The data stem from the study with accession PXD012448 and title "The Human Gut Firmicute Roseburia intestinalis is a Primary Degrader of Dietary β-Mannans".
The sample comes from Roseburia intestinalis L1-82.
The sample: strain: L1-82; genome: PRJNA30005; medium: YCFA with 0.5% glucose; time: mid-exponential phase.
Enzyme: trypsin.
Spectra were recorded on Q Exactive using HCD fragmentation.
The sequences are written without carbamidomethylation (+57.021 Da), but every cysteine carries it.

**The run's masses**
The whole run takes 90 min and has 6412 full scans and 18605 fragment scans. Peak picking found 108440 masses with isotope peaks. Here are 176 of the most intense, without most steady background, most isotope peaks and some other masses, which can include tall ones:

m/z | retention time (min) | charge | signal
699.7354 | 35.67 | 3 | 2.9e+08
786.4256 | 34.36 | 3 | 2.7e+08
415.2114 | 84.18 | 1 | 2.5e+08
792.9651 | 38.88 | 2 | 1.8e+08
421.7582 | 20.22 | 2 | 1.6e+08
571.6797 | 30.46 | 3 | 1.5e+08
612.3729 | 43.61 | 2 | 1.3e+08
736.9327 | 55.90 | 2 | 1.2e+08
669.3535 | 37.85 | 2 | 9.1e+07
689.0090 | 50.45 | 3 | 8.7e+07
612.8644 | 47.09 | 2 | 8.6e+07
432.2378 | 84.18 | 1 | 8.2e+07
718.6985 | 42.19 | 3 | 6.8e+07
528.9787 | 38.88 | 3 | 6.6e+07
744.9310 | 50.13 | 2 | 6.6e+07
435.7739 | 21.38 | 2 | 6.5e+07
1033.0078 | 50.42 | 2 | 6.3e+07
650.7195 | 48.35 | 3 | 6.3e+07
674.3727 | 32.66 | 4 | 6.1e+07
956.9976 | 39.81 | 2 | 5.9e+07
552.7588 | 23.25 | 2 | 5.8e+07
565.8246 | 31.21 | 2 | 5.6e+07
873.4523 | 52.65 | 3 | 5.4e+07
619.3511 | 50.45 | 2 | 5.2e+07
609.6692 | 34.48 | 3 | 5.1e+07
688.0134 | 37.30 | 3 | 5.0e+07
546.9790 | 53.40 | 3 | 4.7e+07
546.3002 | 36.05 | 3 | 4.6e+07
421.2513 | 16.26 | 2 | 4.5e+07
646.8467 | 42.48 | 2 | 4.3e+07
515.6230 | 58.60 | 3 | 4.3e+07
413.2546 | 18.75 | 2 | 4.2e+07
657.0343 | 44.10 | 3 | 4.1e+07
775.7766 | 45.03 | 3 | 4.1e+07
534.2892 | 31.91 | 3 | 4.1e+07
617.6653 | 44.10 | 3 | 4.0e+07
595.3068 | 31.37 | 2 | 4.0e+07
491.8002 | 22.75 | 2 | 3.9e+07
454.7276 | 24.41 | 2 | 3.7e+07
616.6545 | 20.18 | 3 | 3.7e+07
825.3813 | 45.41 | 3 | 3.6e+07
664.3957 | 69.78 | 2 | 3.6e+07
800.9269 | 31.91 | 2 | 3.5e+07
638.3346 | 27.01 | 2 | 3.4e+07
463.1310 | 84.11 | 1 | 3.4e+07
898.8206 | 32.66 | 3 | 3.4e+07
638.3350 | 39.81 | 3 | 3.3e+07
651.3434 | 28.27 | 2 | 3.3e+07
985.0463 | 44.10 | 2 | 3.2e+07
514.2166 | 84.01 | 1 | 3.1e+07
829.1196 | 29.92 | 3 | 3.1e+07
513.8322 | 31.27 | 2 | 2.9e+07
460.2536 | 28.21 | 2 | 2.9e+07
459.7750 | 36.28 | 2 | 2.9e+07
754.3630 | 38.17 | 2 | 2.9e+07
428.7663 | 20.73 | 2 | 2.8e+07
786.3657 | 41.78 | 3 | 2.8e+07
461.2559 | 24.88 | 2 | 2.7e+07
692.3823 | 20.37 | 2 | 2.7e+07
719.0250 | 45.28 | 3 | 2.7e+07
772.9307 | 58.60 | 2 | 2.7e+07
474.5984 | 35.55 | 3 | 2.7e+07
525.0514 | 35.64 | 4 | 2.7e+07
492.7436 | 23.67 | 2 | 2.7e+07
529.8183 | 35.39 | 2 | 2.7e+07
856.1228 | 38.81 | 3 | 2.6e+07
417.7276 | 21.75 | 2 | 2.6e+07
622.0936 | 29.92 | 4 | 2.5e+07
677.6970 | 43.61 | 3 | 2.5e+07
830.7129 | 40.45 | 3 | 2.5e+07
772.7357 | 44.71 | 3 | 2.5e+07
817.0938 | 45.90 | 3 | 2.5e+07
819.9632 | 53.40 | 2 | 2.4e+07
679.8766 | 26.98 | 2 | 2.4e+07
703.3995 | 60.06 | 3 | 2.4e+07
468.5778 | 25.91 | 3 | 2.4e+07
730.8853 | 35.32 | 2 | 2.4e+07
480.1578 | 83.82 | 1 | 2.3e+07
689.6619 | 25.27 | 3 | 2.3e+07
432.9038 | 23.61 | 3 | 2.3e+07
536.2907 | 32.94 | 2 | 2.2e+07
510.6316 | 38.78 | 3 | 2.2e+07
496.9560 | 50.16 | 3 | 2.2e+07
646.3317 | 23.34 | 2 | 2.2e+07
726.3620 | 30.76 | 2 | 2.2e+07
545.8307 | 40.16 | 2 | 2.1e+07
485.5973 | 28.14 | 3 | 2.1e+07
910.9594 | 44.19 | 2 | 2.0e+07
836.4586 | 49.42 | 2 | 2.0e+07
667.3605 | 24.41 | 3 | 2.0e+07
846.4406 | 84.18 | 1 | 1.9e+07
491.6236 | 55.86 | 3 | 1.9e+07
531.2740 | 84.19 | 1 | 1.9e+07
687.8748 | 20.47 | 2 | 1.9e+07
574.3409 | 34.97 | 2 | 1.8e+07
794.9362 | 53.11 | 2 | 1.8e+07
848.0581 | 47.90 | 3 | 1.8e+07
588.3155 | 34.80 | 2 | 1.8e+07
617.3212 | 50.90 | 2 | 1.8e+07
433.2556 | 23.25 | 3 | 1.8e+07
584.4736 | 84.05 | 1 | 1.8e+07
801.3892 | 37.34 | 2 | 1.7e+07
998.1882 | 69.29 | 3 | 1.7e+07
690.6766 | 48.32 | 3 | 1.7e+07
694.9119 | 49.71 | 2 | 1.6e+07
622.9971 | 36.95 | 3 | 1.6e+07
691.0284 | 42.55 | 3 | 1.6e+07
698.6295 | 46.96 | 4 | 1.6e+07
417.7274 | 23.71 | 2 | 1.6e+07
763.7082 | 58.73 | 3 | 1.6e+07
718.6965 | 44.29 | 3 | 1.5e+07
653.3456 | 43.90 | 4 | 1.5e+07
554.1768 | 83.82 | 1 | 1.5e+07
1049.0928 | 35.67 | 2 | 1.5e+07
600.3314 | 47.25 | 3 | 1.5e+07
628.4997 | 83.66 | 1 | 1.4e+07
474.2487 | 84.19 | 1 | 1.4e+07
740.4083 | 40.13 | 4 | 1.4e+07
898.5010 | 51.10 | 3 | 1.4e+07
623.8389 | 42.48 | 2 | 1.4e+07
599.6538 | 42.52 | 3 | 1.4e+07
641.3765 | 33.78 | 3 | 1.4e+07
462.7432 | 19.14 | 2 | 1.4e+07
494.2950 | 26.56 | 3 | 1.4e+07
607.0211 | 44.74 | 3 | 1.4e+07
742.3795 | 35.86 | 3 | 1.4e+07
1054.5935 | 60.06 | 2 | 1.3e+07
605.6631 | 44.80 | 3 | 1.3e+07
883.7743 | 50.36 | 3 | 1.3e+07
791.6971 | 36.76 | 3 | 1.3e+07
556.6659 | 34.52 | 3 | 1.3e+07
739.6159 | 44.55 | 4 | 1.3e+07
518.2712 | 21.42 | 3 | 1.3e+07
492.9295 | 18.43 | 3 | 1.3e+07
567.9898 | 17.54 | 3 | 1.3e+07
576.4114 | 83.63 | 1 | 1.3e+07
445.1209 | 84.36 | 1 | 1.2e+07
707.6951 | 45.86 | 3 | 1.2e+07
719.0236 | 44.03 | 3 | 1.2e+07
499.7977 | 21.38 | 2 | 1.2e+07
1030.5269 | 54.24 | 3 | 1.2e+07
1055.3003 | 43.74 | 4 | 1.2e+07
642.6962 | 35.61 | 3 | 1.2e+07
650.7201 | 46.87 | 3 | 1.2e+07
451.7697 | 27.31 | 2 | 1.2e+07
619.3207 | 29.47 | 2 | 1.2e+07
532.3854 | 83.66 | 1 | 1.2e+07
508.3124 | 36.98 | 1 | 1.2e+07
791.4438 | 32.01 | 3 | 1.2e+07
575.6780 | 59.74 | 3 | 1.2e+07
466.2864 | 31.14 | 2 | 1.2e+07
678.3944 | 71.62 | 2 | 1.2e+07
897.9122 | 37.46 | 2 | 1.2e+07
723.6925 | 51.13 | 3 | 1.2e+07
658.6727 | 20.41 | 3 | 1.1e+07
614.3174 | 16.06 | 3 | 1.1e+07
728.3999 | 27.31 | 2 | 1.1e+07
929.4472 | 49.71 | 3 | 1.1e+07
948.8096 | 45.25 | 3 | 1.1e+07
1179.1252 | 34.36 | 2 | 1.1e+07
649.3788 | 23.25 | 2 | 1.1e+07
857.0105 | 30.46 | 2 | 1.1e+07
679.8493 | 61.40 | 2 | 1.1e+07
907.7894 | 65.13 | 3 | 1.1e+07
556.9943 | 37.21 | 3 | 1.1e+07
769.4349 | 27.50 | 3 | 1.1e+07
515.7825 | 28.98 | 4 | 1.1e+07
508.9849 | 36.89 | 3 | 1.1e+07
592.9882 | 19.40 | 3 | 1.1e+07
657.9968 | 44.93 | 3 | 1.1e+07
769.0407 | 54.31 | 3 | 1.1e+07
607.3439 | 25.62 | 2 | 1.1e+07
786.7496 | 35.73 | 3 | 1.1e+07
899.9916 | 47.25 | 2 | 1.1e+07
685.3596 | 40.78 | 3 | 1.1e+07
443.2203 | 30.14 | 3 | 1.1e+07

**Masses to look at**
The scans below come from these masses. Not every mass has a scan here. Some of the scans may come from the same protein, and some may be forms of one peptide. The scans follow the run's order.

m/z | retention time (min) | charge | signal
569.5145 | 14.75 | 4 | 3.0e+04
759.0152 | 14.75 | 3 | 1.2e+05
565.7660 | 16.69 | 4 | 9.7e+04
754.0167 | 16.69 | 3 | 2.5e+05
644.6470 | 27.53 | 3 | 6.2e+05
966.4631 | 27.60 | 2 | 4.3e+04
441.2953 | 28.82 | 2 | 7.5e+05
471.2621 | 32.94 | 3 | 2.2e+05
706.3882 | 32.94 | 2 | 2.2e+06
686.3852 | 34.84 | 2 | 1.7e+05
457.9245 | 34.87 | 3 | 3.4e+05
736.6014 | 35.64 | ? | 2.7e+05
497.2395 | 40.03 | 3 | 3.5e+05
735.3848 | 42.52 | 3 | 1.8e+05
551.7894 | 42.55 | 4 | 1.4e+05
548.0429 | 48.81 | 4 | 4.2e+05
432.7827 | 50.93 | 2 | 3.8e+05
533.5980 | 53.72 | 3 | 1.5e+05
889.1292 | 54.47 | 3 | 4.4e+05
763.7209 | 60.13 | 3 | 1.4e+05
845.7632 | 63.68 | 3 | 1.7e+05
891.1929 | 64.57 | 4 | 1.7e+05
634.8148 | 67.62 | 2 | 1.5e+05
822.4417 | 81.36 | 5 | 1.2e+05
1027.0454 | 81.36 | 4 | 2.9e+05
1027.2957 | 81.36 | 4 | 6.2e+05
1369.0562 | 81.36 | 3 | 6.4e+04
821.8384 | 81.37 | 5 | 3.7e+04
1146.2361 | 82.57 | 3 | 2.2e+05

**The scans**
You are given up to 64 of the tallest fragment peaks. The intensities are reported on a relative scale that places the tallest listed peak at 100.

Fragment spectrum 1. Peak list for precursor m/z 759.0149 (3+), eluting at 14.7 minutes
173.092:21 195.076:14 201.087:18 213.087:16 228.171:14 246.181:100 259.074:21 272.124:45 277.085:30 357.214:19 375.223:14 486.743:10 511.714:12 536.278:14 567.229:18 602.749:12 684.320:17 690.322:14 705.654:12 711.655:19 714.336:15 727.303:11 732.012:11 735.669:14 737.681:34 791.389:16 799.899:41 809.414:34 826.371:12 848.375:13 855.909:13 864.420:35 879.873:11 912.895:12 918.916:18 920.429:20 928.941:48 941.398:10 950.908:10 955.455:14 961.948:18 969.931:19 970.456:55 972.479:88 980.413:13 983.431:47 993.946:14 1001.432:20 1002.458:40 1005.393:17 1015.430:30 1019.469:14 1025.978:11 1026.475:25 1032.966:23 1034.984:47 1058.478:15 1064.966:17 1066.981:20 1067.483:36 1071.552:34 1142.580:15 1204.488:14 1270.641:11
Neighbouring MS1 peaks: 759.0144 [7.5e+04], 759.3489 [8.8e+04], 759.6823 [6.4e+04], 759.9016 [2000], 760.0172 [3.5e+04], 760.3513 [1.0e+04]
Assignment: AAEM(+15.99)EEGRDQAVYYRDEVK - 0.99
Ions assigned: internal-AE-CO 173.09; internal-AE 201.09; y2-H2O 228.17; y2 246.18; internal-EM(+15.99)-H2O 259.07; b3 272.12; internal-EM(+15.99) 277.09; y3-H2O 357.21; y3 375.22; y7++ 486.74; y8++ 536.28; b10++ 567.23; b11++ 602.75; y17+++ 711.66; precursor-CH4SO+++ 737.68; y13++ 799.90; y6 809.41; b8-CH4SO 826.37; y14-NH3++ 855.91; y14++ 864.42; y15-NH3++ 920.43; y15++ 928.94; b9-CH4SO 941.40; b16++ 950.91; y7-NH3 955.46; y16-CH4SO++ 970.46; y7 972.48; y16-NH3++ 993.95; y16++ 1002.46; b9 1005.39; b17++ 1015.43; y17-CH4SO++ 1034.98; b18++ 1064.97; y17++ 1066.98; y17++ isotope 1067.48; y8 1071.55; y9 1142.58; b11 1204.49; y10 1270.64

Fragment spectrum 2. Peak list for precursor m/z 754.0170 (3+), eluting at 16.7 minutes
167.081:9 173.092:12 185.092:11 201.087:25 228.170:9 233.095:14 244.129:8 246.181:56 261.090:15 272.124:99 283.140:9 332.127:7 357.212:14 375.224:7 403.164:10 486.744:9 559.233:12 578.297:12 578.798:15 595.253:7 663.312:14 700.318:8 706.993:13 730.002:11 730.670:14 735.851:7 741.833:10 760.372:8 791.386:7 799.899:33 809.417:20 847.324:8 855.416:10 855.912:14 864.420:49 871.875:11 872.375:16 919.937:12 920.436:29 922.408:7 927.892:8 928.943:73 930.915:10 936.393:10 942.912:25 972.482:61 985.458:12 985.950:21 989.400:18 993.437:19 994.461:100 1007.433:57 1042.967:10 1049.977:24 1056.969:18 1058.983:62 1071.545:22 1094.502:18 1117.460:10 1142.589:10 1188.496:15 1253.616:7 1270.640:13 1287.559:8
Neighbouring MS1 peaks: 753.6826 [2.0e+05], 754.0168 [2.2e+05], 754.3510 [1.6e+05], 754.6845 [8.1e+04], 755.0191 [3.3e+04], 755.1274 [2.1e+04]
Assignment: AAEMEEGRDQAVYYRDEVK picked at isotope +1 - 0.99
Ions assigned: internal-AE-CO 173.09; internal-AE 201.09; y2-H2O 228.17; internal-EM-CO 233.10; a3 244.13; y2 246.18; internal-EM 261.09; b3 272.12; internal-AEM 332.13; y3-H2O 357.21; y3 375.22; b4 403.16; y7++ 486.74; b10++ 559.23; y16+++ 663.31; y18+++ 730.00; y13-NH3++ 791.39; y13++ 799.90; y6 809.42; y14-H2O++ 855.42; y14-NH3++ 855.91; y14++ 864.42; y15-H2O++ 919.94; y15-NH3++ 920.44; y15++ 928.94; b16++ 942.91; y7 972.48; y16-H2O++ 985.46; y16-NH3++ 985.95; b9 989.40; y16++ 994.46; b17++ 1007.43; y17-H2O++ 1049.98; b18++ 1056.97; y17++ 1058.98; y8 1071.55; y18++ 1094.50; b10 1117.46; y9 1142.59; b11 1188.50; y10-NH3 1253.62; y10 1270.64; b12 1287.56

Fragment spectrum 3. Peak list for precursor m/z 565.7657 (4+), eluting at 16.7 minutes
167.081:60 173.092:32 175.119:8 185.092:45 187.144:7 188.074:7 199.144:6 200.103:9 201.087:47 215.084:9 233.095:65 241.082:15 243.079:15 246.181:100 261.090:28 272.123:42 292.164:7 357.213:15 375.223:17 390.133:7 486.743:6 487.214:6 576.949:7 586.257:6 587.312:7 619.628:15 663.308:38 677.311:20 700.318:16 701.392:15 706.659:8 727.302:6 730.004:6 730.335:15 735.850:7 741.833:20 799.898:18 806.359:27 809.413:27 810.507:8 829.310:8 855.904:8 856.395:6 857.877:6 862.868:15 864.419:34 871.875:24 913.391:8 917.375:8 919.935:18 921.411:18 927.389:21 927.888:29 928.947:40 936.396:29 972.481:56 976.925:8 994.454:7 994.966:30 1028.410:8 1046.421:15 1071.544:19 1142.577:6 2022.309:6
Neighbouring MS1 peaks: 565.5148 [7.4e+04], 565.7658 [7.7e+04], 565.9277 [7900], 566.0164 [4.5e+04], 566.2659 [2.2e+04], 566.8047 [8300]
Assignment: AAEMEEGRDQAVYYRDEVK picked at isotope +1 - 0.98
Ions assigned: y2 246.18; b3 272.12; y3-H2O 357.21; y3 375.22; internal-EME 390.13; y7++ 486.74; y15+++ 619.63; y16+++ 663.31; y18+++ 730.00; y18+++ isotope 730.34; y13++ 799.90; y6 809.41; y14-NH3++ 855.90; y14++ 864.42; y15-H2O++ 919.94; y15++ 928.95; y7 972.48; y16++ 994.45; y8 1071.54; y9 1142.58

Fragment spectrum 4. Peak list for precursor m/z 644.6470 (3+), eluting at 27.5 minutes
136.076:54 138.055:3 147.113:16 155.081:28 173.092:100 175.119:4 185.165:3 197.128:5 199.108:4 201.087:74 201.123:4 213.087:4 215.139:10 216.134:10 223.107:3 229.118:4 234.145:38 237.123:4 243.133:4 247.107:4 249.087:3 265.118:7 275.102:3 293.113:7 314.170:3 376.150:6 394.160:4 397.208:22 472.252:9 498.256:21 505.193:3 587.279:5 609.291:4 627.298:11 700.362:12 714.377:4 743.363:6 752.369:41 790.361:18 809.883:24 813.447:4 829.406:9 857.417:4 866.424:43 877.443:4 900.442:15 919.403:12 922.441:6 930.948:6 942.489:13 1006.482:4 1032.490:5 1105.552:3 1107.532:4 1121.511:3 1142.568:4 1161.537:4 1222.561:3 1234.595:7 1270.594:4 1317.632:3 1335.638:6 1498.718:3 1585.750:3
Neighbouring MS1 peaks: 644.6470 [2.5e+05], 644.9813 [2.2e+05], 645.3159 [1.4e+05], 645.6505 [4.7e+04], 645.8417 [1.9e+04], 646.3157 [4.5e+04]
Assignment: AELDSRVEIEYETYSK - 0.99
Ions assigned: imm. Y 136.08; y1 147.11; a2 173.09; y3++ 199.11; b2 201.09; internal-LD-CO 201.12; internal-EL-CO 215.14; y2-H2O 216.13; internal-LD 229.12; y2 234.15; internal-TY-CO 237.12; internal-EL 243.13; internal-TY-H2O 247.11; internal-TY 265.12; internal-EY-H2O 275.10; internal-EY 293.11; b3 314.17; internal-YET-H2O 376.15; internal-YET 394.16; y3 397.21; internal-LDSR 472.25; y4 498.26; y5-H2O 609.29; y5 627.30; y12-H2O++ 743.36; y12++ 752.37; y6 790.36; y13++ 809.88; y14-H2O++ 857.42; y14++ 866.42; b8 900.44; y7 919.40; y15-NH3++ 922.44; y15++ 930.95; y8 1032.49; b10 1142.57; y9 1161.54

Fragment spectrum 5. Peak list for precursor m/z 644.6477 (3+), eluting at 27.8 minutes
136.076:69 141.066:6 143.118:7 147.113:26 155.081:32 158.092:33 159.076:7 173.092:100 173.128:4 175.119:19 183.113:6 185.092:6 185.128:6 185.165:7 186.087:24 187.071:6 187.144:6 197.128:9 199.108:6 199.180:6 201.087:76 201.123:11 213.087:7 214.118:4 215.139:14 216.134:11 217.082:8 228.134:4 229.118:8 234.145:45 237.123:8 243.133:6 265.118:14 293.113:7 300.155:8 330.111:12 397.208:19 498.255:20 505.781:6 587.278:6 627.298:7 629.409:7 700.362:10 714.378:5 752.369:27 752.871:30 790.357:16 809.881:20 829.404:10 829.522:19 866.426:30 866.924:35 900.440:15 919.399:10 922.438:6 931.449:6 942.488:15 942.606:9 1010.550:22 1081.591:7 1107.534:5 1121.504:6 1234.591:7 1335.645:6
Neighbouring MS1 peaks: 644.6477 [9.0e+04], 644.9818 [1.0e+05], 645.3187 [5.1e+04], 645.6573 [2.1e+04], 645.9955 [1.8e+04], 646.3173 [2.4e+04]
The same precursor as scan 4 and at about the same time. Recurring here: scan 4's y3++, y4, y5, y6, y7, y12++, y13++ and y14++.
Assignment: AELDSRVEIEYETYSK - 0.99
Ions assigned: imm. Y 136.08; y1 147.11; a2 173.09; y3++ 199.11; b2 201.09; internal-LD-CO 201.12; internal-EL-CO 215.14; y2-H2O 216.13; internal-LD 229.12; y2 234.15; internal-TY-CO 237.12; internal-EL 243.13; internal-TY 265.12; internal-EY 293.11; y3 397.21; y4 498.26; y5 627.30; y12++ 752.37; y12++ isotope 752.87; y6 790.36; y13++ 809.88; y14++ 866.43; y14++ isotope 866.92; b8 900.44; y7 919.40; y15-NH3++ 922.44

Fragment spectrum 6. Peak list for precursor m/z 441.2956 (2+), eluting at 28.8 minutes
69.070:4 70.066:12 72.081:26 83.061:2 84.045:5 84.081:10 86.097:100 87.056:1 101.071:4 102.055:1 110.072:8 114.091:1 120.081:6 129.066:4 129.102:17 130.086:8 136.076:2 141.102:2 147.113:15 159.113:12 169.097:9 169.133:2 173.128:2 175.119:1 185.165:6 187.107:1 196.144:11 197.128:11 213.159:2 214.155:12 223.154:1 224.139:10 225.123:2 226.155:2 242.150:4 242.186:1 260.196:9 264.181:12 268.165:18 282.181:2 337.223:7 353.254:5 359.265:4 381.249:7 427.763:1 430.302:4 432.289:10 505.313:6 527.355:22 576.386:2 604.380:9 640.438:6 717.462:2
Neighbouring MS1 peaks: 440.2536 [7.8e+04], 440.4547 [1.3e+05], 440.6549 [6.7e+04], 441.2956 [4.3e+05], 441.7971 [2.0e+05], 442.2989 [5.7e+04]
Assignment: QIIPAVIK - 0.99
Ions assigned: imm. P 70.07; imm. V 72.08; imm. Q-NH3 84.05; imm. K-NH3 84.08; imm. L/I 86.10; a1 101.07; y1-H2O 129.10; y1-NH3 130.09; internal-PA-CO 141.10; y1 147.11; internal-PA 169.10; internal-VI-CO 185.17; internal-VI 213.16; a2 214.16; b2-H2O 224.14; b2-NH3 225.12; b2 242.15; y2-H2O 242.19; y2 260.20; y5++ 264.18; internal-PAV 268.17; internal-IPA 282.18; b3-H2O 337.22; y3 359.27; internal-IPAV 381.25; y4 430.30; precursor-H2O++ 432.29; b5-H2O 505.31; y5 527.36; b6-H2O 604.38; y6 640.44; b7-H2O 717.46

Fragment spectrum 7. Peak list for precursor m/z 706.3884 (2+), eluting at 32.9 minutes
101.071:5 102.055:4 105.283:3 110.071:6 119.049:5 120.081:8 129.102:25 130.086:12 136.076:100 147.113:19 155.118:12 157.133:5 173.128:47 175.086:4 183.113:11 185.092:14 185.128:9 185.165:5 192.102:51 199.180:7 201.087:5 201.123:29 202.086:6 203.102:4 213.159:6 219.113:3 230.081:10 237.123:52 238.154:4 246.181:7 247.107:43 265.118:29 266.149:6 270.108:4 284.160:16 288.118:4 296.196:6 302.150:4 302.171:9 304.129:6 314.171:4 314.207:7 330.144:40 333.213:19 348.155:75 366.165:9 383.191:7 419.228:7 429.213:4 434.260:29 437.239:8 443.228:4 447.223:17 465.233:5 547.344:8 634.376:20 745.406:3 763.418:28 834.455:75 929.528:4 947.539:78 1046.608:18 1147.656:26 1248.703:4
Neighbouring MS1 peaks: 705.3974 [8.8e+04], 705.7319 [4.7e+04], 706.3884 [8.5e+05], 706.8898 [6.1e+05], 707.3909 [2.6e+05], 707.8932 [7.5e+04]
Assignment: YTTVLAESITSVK - 0.99
Ions assigned: imm. E 102.06; y1-H2O 129.10; y1-NH3 130.09; imm. Y 136.08; y1 147.11; internal-LA-CO 157.13; internal-TV-CO 173.13; internal-TV-H2O 183.11; internal-TT-H2O 185.09; internal-LA 185.13; internal-VL-CO 185.17; internal-AE 201.09; internal-TV 201.12; internal-TT 203.10; internal-VL 213.16; a2 237.12; y2 246.18; b2-H2O 247.11; b2 265.12; internal-AES-H2O 270.11; internal-TTV-H2O 284.16; internal-AES 288.12; internal-TVL-H2O 296.20; internal-TTV 302.17; internal-LAE 314.17; internal-TVL 314.21; y3 333.21; b3-H2O 348.16; b3 366.17; y4 434.26; a4 437.24; b4-H2O 447.22; b4 465.23; y5 547.34; y6 634.38; y7-H2O 745.41; y7 763.42; y8 834.46; y9-H2O 929.53; y9 947.54; y10 1046.61; y11 1147.66; y12 1248.70

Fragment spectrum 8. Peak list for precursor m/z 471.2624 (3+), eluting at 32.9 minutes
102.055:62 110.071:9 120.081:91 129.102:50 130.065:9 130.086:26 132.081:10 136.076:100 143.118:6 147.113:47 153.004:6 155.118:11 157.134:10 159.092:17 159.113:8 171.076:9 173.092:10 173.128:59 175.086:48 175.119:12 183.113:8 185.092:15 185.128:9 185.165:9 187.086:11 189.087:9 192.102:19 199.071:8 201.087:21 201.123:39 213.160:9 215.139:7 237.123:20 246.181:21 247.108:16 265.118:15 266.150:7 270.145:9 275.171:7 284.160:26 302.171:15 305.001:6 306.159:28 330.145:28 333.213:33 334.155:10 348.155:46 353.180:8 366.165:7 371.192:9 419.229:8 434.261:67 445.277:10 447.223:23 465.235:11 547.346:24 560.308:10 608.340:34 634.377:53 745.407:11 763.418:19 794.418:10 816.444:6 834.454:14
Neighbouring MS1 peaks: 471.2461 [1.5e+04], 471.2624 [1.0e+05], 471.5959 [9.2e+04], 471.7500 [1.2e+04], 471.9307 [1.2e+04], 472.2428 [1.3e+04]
The same neutral mass as scan 7, at another charge and at about the same time. The peaks in common include that scan's y1, y2, y3, y4, y5, y6, y7 and y8.
Assignment: YTTVLAESITSVK - 0.99
Ions assigned: imm. E 102.06; y1-H2O 129.10; y1-NH3 130.09; imm. Y 136.08; y1 147.11; internal-LA-CO 157.13; internal-TS-H2O 171.08; internal-AE-CO 173.09; internal-TV-CO 173.13; internal-TV-H2O 183.11; internal-LA 185.13; internal-VL-CO 185.17; internal-TS 189.09; internal-AE 201.09; internal-TV 201.12; internal-VL 213.16; internal-IT 215.14; a2 237.12; y2 246.18; b2-H2O 247.11; b2 265.12; internal-TTV-H2O 284.16; internal-TTV 302.17; y3 333.21; b3-H2O 348.16; b3 366.17; y4 434.26; b4-H2O 447.22; b4 465.24; y5 547.35; b5-H2O 560.31; y6 634.38; y7-H2O 745.41; y7 763.42; y8-H2O 816.44; y8 834.45

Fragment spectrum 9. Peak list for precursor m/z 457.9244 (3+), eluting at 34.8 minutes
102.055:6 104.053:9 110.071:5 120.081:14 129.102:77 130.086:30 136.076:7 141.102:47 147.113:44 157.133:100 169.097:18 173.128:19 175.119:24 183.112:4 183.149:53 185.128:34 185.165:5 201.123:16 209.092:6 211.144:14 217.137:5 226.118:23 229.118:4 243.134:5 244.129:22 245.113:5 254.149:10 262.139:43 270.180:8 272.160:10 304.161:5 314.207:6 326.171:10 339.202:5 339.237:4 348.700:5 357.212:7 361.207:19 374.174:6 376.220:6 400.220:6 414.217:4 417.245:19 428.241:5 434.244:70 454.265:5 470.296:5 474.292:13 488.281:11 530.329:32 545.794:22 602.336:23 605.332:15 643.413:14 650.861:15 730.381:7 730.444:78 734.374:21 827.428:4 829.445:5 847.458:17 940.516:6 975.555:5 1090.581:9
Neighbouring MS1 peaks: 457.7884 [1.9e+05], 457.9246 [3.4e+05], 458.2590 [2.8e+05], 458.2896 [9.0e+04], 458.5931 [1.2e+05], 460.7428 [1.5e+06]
Assignment: APIDKLEMLVDK - 0.99
Ions assigned: imm. E 102.06; imm. M 104.05; y1-H2O 129.10; y1-NH3 130.09; a2 141.10; y1 147.11; b2 169.10; y2-H2O 244.13; y2-NH3 245.11; b5-H2O++ 254.15; y2 262.14; internal-PID 326.17; internal-IDK 357.21; y3 361.21; internal-LEM 374.17; y11+++ 434.24; internal-PIDK 454.27; internal-IDKL 470.30; y4 474.29; y8++ 488.28; y9++ 545.79; y10++ 602.34; y5 605.33; y11++ 650.86; y6 734.37; y7-H2O 829.45; y7 847.46; y8 975.56; y9 1090.58

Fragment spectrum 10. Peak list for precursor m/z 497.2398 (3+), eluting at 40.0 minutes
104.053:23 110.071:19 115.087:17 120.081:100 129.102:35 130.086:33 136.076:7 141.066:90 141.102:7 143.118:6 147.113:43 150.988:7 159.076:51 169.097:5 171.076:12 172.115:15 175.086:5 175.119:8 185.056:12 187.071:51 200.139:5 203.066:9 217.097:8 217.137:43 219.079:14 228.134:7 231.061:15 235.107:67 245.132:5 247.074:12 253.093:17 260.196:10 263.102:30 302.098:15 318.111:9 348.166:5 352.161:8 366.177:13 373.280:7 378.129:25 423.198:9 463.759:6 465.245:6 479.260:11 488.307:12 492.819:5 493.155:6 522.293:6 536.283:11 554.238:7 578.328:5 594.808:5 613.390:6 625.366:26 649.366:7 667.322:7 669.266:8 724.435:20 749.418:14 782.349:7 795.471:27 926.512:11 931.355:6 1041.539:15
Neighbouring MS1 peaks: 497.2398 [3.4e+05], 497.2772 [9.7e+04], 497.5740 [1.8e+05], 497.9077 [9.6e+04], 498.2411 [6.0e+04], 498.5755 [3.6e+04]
Assignment: ADDFDMAVHDLIK - 0.99
Ions assigned: imm. M 104.05; imm. H 110.07; imm. F 120.08; y1-H2O 129.10; y1-NH3 130.09; y1 147.11; a2 159.08; b2 187.07; internal-DD-CO 203.07; internal-DM-CO 219.08; internal-DD 231.06; internal-DF-CO 235.11; internal-DM 247.07; internal-HD 253.09; y2 260.20; internal-DF 263.10; b3 302.10; internal-DMA 318.11; internal-VHD 352.16; internal-HDL 366.18; y3 373.28; internal-DDF 378.13; internal-AVHD 423.20; y8++ 463.76; internal-VHDL 465.25; internal-HDLI 479.26; y4 488.31; internal-DDFD 493.16; y10++ 594.81; y5 625.37; y6 724.44; y7 795.47; y8 926.51; y9 1041.54

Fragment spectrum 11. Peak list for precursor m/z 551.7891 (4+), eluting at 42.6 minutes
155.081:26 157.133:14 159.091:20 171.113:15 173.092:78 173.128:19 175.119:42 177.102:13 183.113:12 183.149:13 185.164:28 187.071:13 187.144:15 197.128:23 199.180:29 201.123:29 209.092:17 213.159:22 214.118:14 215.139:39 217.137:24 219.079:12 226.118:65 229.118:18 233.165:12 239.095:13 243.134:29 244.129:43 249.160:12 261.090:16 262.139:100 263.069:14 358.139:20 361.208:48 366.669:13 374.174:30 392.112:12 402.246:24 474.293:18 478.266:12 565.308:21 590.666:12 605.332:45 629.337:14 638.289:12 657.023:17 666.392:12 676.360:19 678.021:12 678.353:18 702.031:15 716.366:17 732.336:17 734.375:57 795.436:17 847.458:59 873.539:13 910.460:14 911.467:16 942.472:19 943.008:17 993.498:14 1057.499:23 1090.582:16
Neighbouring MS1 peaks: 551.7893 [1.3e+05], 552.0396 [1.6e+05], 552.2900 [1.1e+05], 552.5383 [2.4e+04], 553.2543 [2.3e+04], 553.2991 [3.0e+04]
Against scan 9, this peptide measures about 832.38 Da heavier. Recurring here: that scan's y2, y3, y4, y5, y6, y7 and y9.
Assignment: TAM(+15.99)DELRAPIDKLEMLVDK - 0.99
Ions assigned: b2-H2O 155.08; b2 173.09; y2-H2O 244.13; y2 262.14; y3 361.21; internal-LEM 374.17; internal-M(+15.99)DE 392.11; y4 474.29; y15+++ 590.67; y5 605.33; y17+++ 678.02; y17+++ isotope 678.35; y6-H2O 716.37; y6 734.38; y7 847.46; y16++ 943.01; y9 1090.58

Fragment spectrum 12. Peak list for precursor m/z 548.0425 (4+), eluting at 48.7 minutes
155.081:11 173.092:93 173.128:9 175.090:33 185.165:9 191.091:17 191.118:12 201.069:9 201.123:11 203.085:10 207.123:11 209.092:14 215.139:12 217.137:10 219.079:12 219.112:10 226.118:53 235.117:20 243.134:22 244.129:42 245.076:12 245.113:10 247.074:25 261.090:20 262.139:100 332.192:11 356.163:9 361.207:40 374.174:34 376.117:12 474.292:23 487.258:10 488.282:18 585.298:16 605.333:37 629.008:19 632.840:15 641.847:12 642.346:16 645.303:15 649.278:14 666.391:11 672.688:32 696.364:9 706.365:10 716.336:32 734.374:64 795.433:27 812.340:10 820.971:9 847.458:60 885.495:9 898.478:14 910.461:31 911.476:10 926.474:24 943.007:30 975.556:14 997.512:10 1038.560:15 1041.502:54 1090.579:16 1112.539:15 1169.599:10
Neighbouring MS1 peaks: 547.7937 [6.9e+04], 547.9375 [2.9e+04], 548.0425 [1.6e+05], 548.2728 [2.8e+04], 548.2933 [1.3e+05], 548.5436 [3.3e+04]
Assignment: TAMDELRAPIDKLEMLVDK picked at isotope +1 - 0.99
Ions assigned: b2-H2O 155.08; b2 173.09; internal-AM-CO 175.09; internal-AM 203.09; internal-EL-CO 215.14; internal-MD-CO 219.08; internal-EL 243.13; y2-H2O 244.13; internal-DE 245.08; y2-NH3 245.11; internal-MD 247.07; internal-EM 261.09; y2 262.14; internal-LEM-H2O 356.16; y3 361.21; internal-LEM 374.17; internal-MDE 376.12; y4 474.29; internal-LEML 487.26; y8++ 488.28; y5 605.33; y16+++ 629.01; y11-NH3++ 642.35; y17+++ 672.69; y18+++ 696.36; y6 734.37; y14++ 820.97; y7 847.46; y15++ 885.50; y16++ 943.01; y8 975.56; y9 1090.58

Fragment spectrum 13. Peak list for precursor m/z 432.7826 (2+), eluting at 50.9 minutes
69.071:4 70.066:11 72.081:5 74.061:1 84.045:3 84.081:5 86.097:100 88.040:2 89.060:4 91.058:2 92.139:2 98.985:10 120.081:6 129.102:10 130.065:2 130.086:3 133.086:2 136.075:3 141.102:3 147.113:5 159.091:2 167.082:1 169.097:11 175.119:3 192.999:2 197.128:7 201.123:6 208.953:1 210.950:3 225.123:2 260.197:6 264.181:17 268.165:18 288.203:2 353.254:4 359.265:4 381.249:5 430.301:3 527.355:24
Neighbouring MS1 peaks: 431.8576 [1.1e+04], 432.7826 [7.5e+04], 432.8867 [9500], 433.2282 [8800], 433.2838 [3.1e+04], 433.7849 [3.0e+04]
Compared with scan 6, the neutral mass is about 17.03 Da lighter. Shared peaks include that scan's y1, y2, y3, y4, y5 and y5++. Moved by the same mass: that scan's b2 to 225.12.
Assignment: (-17.03)-QIIPAVIK - 0.99
Ions assigned: imm. P 70.07; imm. V 72.08; a1 84.05; imm. K-NH3 84.08; imm. L/I 86.10; y1-H2O 129.10; y1-NH3 130.09; internal-PA-CO 141.10; y1 147.11; internal-PA 169.10; a2 197.13; b2 225.12; y2 260.20; y5++ 264.18; internal-PAV 268.17; y3 359.27; internal-IPAV 381.25; y4 430.30; y5 527.36

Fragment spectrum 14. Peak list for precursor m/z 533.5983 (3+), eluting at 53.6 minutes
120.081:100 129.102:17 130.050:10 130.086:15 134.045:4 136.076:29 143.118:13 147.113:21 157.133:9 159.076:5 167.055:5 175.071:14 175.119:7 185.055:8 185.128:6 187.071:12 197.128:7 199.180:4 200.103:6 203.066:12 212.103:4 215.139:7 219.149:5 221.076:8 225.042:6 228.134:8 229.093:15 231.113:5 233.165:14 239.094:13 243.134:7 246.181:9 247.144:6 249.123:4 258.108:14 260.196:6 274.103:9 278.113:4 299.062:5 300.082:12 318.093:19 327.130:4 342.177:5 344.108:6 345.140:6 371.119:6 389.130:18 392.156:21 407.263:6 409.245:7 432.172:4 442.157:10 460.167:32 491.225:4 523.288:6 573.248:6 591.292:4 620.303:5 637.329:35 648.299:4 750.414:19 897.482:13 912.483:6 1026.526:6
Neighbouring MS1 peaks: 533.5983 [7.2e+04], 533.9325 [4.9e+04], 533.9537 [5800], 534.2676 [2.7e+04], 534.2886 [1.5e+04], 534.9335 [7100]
Assignment: NILNEM(+15.99)YSADVSVK - 0.40
Ions assigned: y1-H2O 129.10; y1-NH3 130.09; imm. Y 136.08; y1 147.11; b2 228.13; y2 246.18

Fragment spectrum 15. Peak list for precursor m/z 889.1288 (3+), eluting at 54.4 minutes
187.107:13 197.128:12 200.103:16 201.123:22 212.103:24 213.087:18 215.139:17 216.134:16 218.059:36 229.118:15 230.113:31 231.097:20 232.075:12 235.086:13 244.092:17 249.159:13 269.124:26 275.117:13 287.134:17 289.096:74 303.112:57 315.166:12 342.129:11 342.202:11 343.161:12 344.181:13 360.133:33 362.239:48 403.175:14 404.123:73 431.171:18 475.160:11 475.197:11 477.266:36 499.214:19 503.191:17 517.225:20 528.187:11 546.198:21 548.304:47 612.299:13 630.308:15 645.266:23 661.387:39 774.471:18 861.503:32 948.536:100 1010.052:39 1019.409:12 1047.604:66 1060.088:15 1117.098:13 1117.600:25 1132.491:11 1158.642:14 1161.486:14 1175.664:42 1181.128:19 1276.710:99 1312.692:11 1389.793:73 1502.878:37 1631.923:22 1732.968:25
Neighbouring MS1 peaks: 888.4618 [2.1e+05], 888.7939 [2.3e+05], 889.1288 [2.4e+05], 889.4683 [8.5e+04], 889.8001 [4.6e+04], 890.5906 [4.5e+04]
Assignment: AACGADVSAQTEILTQVSSLLADSKK picked at isotope +2 - 0.99
Ions assigned: internal-VS 187.11; internal-LT-H2O 197.13; internal-AQ 200.10; internal-SL 201.12; internal-QT-H2O 212.10; internal-TE-H2O 213.09; internal-LT 215.14; internal-SK 216.13; internal-CG 218.06; internal-QT 230.11; internal-TE 231.10; internal-AC 232.08; internal-GAD 244.09; internal-SAQ-H2O 269.12; a3 275.12; internal-SAQ 287.13; internal-ACG 289.10; b3 303.11; internal-QVS 315.17; internal-GADV 343.16; internal-TEI 344.18; b4 360.13; y3 362.24; a5 403.18; internal-CGAD 404.12; b5 431.17; y4 477.27; b6-H2O 528.19; b6 546.20; y5 548.30; b7 645.27; y6 661.39; y7 774.47; y8 861.50; y9 948.54; y19++ 1010.05; y10 1047.60; y21++ 1117.10; y21++ isotope 1117.60; y11-NH3 1158.64; b12 1161.49; y11 1175.66; y23++ 1181.13; y12 1276.71; y13 1389.79; y14 1502.88; y15 1631.92; y16 1732.97

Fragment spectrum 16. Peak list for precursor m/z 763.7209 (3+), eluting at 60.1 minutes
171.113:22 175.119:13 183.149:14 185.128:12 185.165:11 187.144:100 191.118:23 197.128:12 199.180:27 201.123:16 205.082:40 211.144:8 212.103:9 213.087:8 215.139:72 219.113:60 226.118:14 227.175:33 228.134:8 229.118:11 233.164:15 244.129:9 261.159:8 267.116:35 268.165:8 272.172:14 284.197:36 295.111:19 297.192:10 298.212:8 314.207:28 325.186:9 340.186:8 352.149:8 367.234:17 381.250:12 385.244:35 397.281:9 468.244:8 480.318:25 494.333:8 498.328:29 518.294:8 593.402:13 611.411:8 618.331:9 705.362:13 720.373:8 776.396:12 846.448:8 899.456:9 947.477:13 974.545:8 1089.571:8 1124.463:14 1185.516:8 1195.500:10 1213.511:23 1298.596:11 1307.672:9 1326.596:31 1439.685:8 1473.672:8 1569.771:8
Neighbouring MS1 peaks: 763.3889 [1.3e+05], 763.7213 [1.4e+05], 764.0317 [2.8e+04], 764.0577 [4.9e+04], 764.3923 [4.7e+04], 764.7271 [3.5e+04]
Assignment: TIVALLPDSGDRYYSTALFAD picked at isotope +1 - 0.90
Ions assigned: a2 187.14; b2-H2O 197.13; y2 205.08; b2 215.14; internal-IVA 284.20; internal-ALL 298.21; b3 314.21; y3 352.15; b4-H2O 367.23; b4 385.24; internal-IVAL 397.28; b5-H2O 480.32; b5 498.33; b6-H2O 593.40; b6 611.41

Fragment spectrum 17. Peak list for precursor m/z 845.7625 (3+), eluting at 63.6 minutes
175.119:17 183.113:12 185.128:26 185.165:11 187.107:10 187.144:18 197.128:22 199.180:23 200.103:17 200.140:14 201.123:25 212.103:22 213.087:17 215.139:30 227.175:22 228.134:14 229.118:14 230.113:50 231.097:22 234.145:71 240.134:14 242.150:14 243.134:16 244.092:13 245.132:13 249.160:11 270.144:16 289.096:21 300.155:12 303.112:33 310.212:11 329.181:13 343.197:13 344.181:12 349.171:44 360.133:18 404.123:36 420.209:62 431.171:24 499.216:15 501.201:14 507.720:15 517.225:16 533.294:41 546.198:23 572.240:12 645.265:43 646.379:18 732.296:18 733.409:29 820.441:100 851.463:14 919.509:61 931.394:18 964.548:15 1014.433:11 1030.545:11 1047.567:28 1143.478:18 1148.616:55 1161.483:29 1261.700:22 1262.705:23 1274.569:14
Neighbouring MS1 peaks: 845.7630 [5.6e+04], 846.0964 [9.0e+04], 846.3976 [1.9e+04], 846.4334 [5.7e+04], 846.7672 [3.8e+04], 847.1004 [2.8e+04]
Assignment: AACGADVSAQTEILTQVSSLLADSK - 0.99
Ions assigned: internal-SL-H2O 183.11; internal-LA 185.13; internal-VS 187.11; internal-LT-CO 187.14; internal-LT-H2O 197.13; internal-IL-CO 199.18; internal-AQ 200.10; internal-QV-CO 200.14; internal-SL 201.12; internal-QT-H2O 212.10; internal-TE-H2O 213.09; internal-LT 215.14; internal-IL 227.18; internal-QV 228.13; internal-QT 230.11; internal-TE 231.10; y2 234.15; internal-EI 243.13; internal-GAD 244.09; internal-ACG 289.10; internal-LAD 300.16; b3 303.11; internal-TQV 329.18; internal-LTQ 343.20; internal-TEI 344.18; y3 349.17; b4 360.13; internal-CGAD 404.12; y4 420.21; b5 431.17; y5 533.29; b6 546.20; b7 645.27; y6 646.38; b8 732.30; y7 733.41; y8 820.44; y9 919.51; b10 931.39; b11-H2O 1014.43; y10-NH3 1030.55; y10 1047.57; b12-H2O 1143.48; y11 1148.62; b12 1161.48; y12 1261.70; y12 isotope 1262.71; b13 1274.57

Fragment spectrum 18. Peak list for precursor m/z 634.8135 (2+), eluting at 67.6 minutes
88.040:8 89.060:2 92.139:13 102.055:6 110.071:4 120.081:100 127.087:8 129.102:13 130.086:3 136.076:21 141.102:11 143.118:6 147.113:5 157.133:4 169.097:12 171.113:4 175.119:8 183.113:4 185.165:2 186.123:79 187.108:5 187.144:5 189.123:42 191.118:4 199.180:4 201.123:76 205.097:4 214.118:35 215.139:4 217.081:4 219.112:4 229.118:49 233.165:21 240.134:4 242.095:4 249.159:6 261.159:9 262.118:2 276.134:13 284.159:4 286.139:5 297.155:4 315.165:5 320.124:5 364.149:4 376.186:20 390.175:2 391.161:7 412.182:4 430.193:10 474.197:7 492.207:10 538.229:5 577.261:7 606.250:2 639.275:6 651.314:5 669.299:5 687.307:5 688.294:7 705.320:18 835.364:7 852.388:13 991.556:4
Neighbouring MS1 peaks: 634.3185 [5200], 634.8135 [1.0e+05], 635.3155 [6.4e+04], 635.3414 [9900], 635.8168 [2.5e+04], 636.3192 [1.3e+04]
Assignment: SVGM(+15.99)TNKSLCR - 0.25
Ions assigned: b2-H2O 169.10; y1 175.12; b2 187.11; b4 391.16; b5-H2O 474.20; b5 492.21; b6 606.25

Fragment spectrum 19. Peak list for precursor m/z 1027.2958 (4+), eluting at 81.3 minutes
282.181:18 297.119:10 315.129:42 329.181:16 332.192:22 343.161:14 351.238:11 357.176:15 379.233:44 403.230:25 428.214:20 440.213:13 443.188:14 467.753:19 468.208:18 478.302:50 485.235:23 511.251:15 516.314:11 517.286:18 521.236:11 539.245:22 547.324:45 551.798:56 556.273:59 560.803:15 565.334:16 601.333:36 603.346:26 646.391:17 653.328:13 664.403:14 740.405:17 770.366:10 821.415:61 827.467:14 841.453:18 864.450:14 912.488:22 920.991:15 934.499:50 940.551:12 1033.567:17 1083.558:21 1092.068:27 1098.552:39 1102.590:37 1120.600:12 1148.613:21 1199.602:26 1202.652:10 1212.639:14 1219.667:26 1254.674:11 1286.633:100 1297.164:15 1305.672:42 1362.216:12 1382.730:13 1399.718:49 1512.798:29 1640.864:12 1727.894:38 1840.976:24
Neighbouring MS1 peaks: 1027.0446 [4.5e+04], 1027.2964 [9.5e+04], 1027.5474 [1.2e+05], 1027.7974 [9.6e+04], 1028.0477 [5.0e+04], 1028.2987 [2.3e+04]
Assignment: LGANEAPPAIVSVYLGEQLQDVLSQLISTGEATHSLAGQK picked at isotope +1 - 0.99
Ions assigned: internal-PAI 282.18; internal-ANE-H2O 297.12; internal-ANE 315.13; internal-LSQ 329.18; y3 332.19; internal-QDV 343.16; internal-LQD 357.18; internal-PPAI 379.23; y4 403.23; internal-LGEQ 428.21; b5-NH3 468.21; internal-PPAIV 478.30; b5 485.24; y5 516.31; b6-NH3 539.25; b6 556.27; internal-PPAIVS 565.33; y6 603.35; b7 653.33; y7 740.41; b9 821.42; y8 841.45; y17++ 864.45; y9 912.49; y18++ 920.99; b10 934.50; b11 1033.57; y21-NH3++ 1083.56; y21++ 1092.07; y11 1098.55; b12-H2O 1102.59; b12 1120.60; y22++ 1148.61; y12 1199.60; b13-NH3 1202.65; y23++ 1212.64; b13 1219.67; y13 1286.63; y25-NH3++ 1297.16; y25++ 1305.67; y26++ 1362.22; b14 1382.73; y14 1399.72; y15 1512.80; y16 1640.86; y17 1727.89; y18 1840.98

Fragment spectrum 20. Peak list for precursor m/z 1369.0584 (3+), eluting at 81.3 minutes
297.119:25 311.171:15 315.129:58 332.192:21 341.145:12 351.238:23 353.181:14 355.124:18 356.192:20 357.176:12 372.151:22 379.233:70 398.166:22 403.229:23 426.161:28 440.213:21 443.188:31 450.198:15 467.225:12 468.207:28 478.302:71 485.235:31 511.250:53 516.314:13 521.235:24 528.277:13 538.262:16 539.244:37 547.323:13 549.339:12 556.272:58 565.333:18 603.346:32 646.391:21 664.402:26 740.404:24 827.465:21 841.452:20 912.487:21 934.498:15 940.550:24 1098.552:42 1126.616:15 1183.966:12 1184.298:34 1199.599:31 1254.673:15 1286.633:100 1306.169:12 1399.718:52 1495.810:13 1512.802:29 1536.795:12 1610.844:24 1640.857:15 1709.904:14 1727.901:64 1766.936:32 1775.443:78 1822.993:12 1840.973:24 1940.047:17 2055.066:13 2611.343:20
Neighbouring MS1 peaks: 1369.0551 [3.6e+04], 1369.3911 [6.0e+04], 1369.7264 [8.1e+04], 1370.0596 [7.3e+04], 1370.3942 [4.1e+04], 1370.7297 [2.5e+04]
Assignment: LGANEAPPAIVSVYLGEQLQDVLSQLISTGEATHSLAGQK - 0.99
Ions assigned: internal-ANE-H2O 297.12; internal-ANE 315.13; y3 332.19; b4 356.19; internal-LQD 357.18; internal-GANE 372.15; internal-PPAI 379.23; y4 403.23; b5-H2O 467.23; b5-NH3 468.21; internal-PPAIV 478.30; b5 485.24; y5 516.31; a6 528.28; b6-H2O 538.26; b6-NH3 539.24; b6 556.27; internal-PPAIVS 565.33; y6 603.35; y7 740.40; y8 841.45; y9 912.49; b10 934.50; y11 1098.55; y12 1199.60; y13 1286.63; y14 1399.72; b15 1495.81; y15 1512.80; y29++ 1536.80; y16 1640.86; y17 1727.90; y34-NH3++ 1766.94; y34++ 1775.44; y18 1840.97; y19 1940.05; y20 2055.07

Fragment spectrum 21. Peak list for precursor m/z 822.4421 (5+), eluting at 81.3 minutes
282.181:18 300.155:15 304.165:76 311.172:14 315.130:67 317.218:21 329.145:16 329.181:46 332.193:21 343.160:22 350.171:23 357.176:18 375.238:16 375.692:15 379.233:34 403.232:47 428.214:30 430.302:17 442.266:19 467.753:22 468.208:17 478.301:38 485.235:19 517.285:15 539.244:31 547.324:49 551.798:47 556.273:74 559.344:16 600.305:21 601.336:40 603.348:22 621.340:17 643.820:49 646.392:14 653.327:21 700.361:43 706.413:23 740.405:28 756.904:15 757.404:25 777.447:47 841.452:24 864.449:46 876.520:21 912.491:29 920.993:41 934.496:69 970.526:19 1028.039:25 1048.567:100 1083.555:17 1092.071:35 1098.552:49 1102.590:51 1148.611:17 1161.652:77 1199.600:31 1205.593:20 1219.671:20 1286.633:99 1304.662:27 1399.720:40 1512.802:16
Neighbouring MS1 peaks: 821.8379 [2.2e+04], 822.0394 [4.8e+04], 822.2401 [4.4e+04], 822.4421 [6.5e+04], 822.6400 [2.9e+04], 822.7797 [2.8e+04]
Assignment: LGANEAPPAIVSVYLGEQLQDVLSQLISTGEATHSLAGQK picked at isotope +3 - 0.98
Ions assigned: internal-PAI 282.18; internal-LGE 300.16; internal-LSQ-H2O 311.17; internal-ANE 315.13; internal-LSQ 329.18; y3 332.19; internal-QDV 343.16; internal-SVY 350.17; internal-LQD 357.18; internal-PPAI 379.23; y4 403.23; internal-LGEQ 428.21; internal-LSQL 442.27; b5-NH3 468.21; internal-PPAIV 478.30; b5 485.24; b6-NH3 539.24; b6 556.27; y12++ 600.31; y6 603.35; y13++ 643.82; b7 653.33; y14++ 700.36; y7 740.41; y15++ 756.90; y15++ isotope 757.40; y8 841.45; y17++ 864.45; y9 912.49; y18++ 920.99; b10 934.50; y19++ 970.53; y20++ 1028.04; y21-NH3++ 1083.56; y21++ 1092.07; y11 1098.55; b12-H2O 1102.59; y22++ 1148.61; y12 1199.60; b13 1219.67; y13 1286.63; y14 1399.72; y15 1512.80

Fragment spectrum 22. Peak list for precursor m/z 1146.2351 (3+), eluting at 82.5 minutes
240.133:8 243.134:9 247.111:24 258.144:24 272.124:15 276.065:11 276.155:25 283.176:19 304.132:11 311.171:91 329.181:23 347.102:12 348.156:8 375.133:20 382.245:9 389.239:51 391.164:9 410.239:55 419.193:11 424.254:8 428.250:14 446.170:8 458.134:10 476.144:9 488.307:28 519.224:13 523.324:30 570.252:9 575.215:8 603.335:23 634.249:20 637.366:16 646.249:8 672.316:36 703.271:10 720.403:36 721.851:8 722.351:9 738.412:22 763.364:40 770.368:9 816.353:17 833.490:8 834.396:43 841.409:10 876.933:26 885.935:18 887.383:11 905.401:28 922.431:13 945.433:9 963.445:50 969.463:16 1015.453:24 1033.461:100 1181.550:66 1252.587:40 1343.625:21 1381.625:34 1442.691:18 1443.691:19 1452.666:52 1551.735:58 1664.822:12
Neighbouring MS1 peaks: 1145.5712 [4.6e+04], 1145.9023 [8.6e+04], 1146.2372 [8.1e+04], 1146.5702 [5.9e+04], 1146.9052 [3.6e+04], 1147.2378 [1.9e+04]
Assignment: M(+15.99)VGSQDSIAQPNVVLNTIVAEAFAEACDVLEK picked at isotope +2 - 0.98
Ions assigned: b3-CH4SO 240.13; internal-LE 243.13; b2 247.11; y2-H2O 258.14; internal-AEA 272.12; internal-CD 276.07; y2 276.16; b3 304.13; internal-PNV 311.17; internal-LNT 329.18; internal-ACD 347.10; internal-EAF 348.16; internal-CDV 375.13; y3 389.24; b4 391.16; internal-IAQP 410.24; internal-AEAF 419.19; internal-VLNT 428.25; internal-ACDV 446.17; internal-EACD 476.14; y4 488.31; b5 519.22; internal-PNVVL 523.32; b6-CH4SO 570.25; y5 603.34; b6 634.25; internal-PNVVLN 637.37; b7-H2O 703.27; y6 763.36; b8-CH4SO 770.37; b8-H2O 816.35; y7 834.40; b9-CH4SO 841.41; b9-H2O 887.38; b9 905.40; y8-H2O 945.43; y8 963.45; b10-CH4SO 969.46; b10-H2O 1015.45; b10 1033.46; y10 1181.55; y11 1252.59; b13 1343.63; y12 1381.63; b14 1442.69; b14 isotope 1443.69; y13 1452.67; y14 1551.74; y15 1664.82

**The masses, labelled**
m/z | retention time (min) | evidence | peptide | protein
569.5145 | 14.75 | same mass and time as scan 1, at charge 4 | AAEM(+15.99)EEGRDQAVYYRDEVK | glnA
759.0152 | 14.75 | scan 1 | AAEM(+15.99)EEGRDQAVYYRDEVK | glnA
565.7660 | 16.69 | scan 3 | AAEMEEGRDQAVYYRDEVK picked at isotope +1 | glnA
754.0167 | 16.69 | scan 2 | AAEMEEGRDQAVYYRDEVK picked at isotope +1 | glnA
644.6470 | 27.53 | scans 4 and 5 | AELDSRVEIEYETYSK | glnA
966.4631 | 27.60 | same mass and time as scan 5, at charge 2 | AELDSRVEIEYETYSK | glnA
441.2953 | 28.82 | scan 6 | QIIPAVIK | glnA
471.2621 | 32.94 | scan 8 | YTTVLAESITSVK | glnA
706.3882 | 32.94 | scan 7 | YTTVLAESITSVK | glnA
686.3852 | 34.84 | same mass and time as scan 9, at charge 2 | APIDKLEMLVDK | glnA
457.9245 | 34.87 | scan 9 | APIDKLEMLVDK | glnA
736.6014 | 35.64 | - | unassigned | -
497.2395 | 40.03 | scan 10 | ADDFDMAVHDLIK | glnA
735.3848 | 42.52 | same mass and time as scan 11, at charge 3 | TAM(+15.99)DELRAPIDKLEMLVDK | glnA
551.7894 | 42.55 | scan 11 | TAM(+15.99)DELRAPIDKLEMLVDK | glnA
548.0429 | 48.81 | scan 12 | TAMDELRAPIDKLEMLVDK picked at isotope +1 | glnA
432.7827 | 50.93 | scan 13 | (-17.03)-QIIPAVIK | glnA
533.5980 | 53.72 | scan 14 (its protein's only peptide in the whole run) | NILNEM(+15.99)YSADVSVK (only a guess) | DUF4368 domain-containing protein (A0A6L6L202), if the peptide is right (rests on one peptide)
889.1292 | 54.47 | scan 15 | AACGADVSAQTEILTQVSSLLADSKK picked at isotope +2 | glnA
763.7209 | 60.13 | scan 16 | TIVALLPDSGDRYYSTALFAD picked at isotope +1 | cysK
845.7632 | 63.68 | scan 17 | AACGADVSAQTEILTQVSSLLADSK | glnA
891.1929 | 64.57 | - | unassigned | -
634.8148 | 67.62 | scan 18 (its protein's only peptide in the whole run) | SVGM(+15.99)TNKSLCR (only a guess) | Efflux ABC transporter, permease protein (C7G940), if the peptide is right (rests on one peptide)
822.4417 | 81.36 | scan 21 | LGANEAPPAIVSVYLGEQLQDVLSQLISTGEATHSLAGQK picked at isotope +3 | glnA
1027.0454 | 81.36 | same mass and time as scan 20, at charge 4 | LGANEAPPAIVSVYLGEQLQDVLSQLISTGEATHSLAGQK | glnA
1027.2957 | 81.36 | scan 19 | LGANEAPPAIVSVYLGEQLQDVLSQLISTGEATHSLAGQK picked at isotope +1 | glnA
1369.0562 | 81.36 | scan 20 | LGANEAPPAIVSVYLGEQLQDVLSQLISTGEATHSLAGQK | glnA
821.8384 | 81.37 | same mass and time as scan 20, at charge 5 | LGANEAPPAIVSVYLGEQLQDVLSQLISTGEATHSLAGQK | glnA
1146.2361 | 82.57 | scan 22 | M(+15.99)VGSQDSIAQPNVVLNTIVAEAFAEACDVLEK picked at isotope +2 | glnA

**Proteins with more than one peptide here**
- Scans 1, 2, 3, 4, 5, 6, 7, 8, 9, 10, 11, 12, 13, 15, 17, 19, 20, 21 and 22: 11 peptides of Glutamate--ammonia ligase, catalytic domain protein (glnA, C7G5D7). These scans cover residues 387-426, 461-505, 565-580, 596-642 and 654-691 of its 706 residues.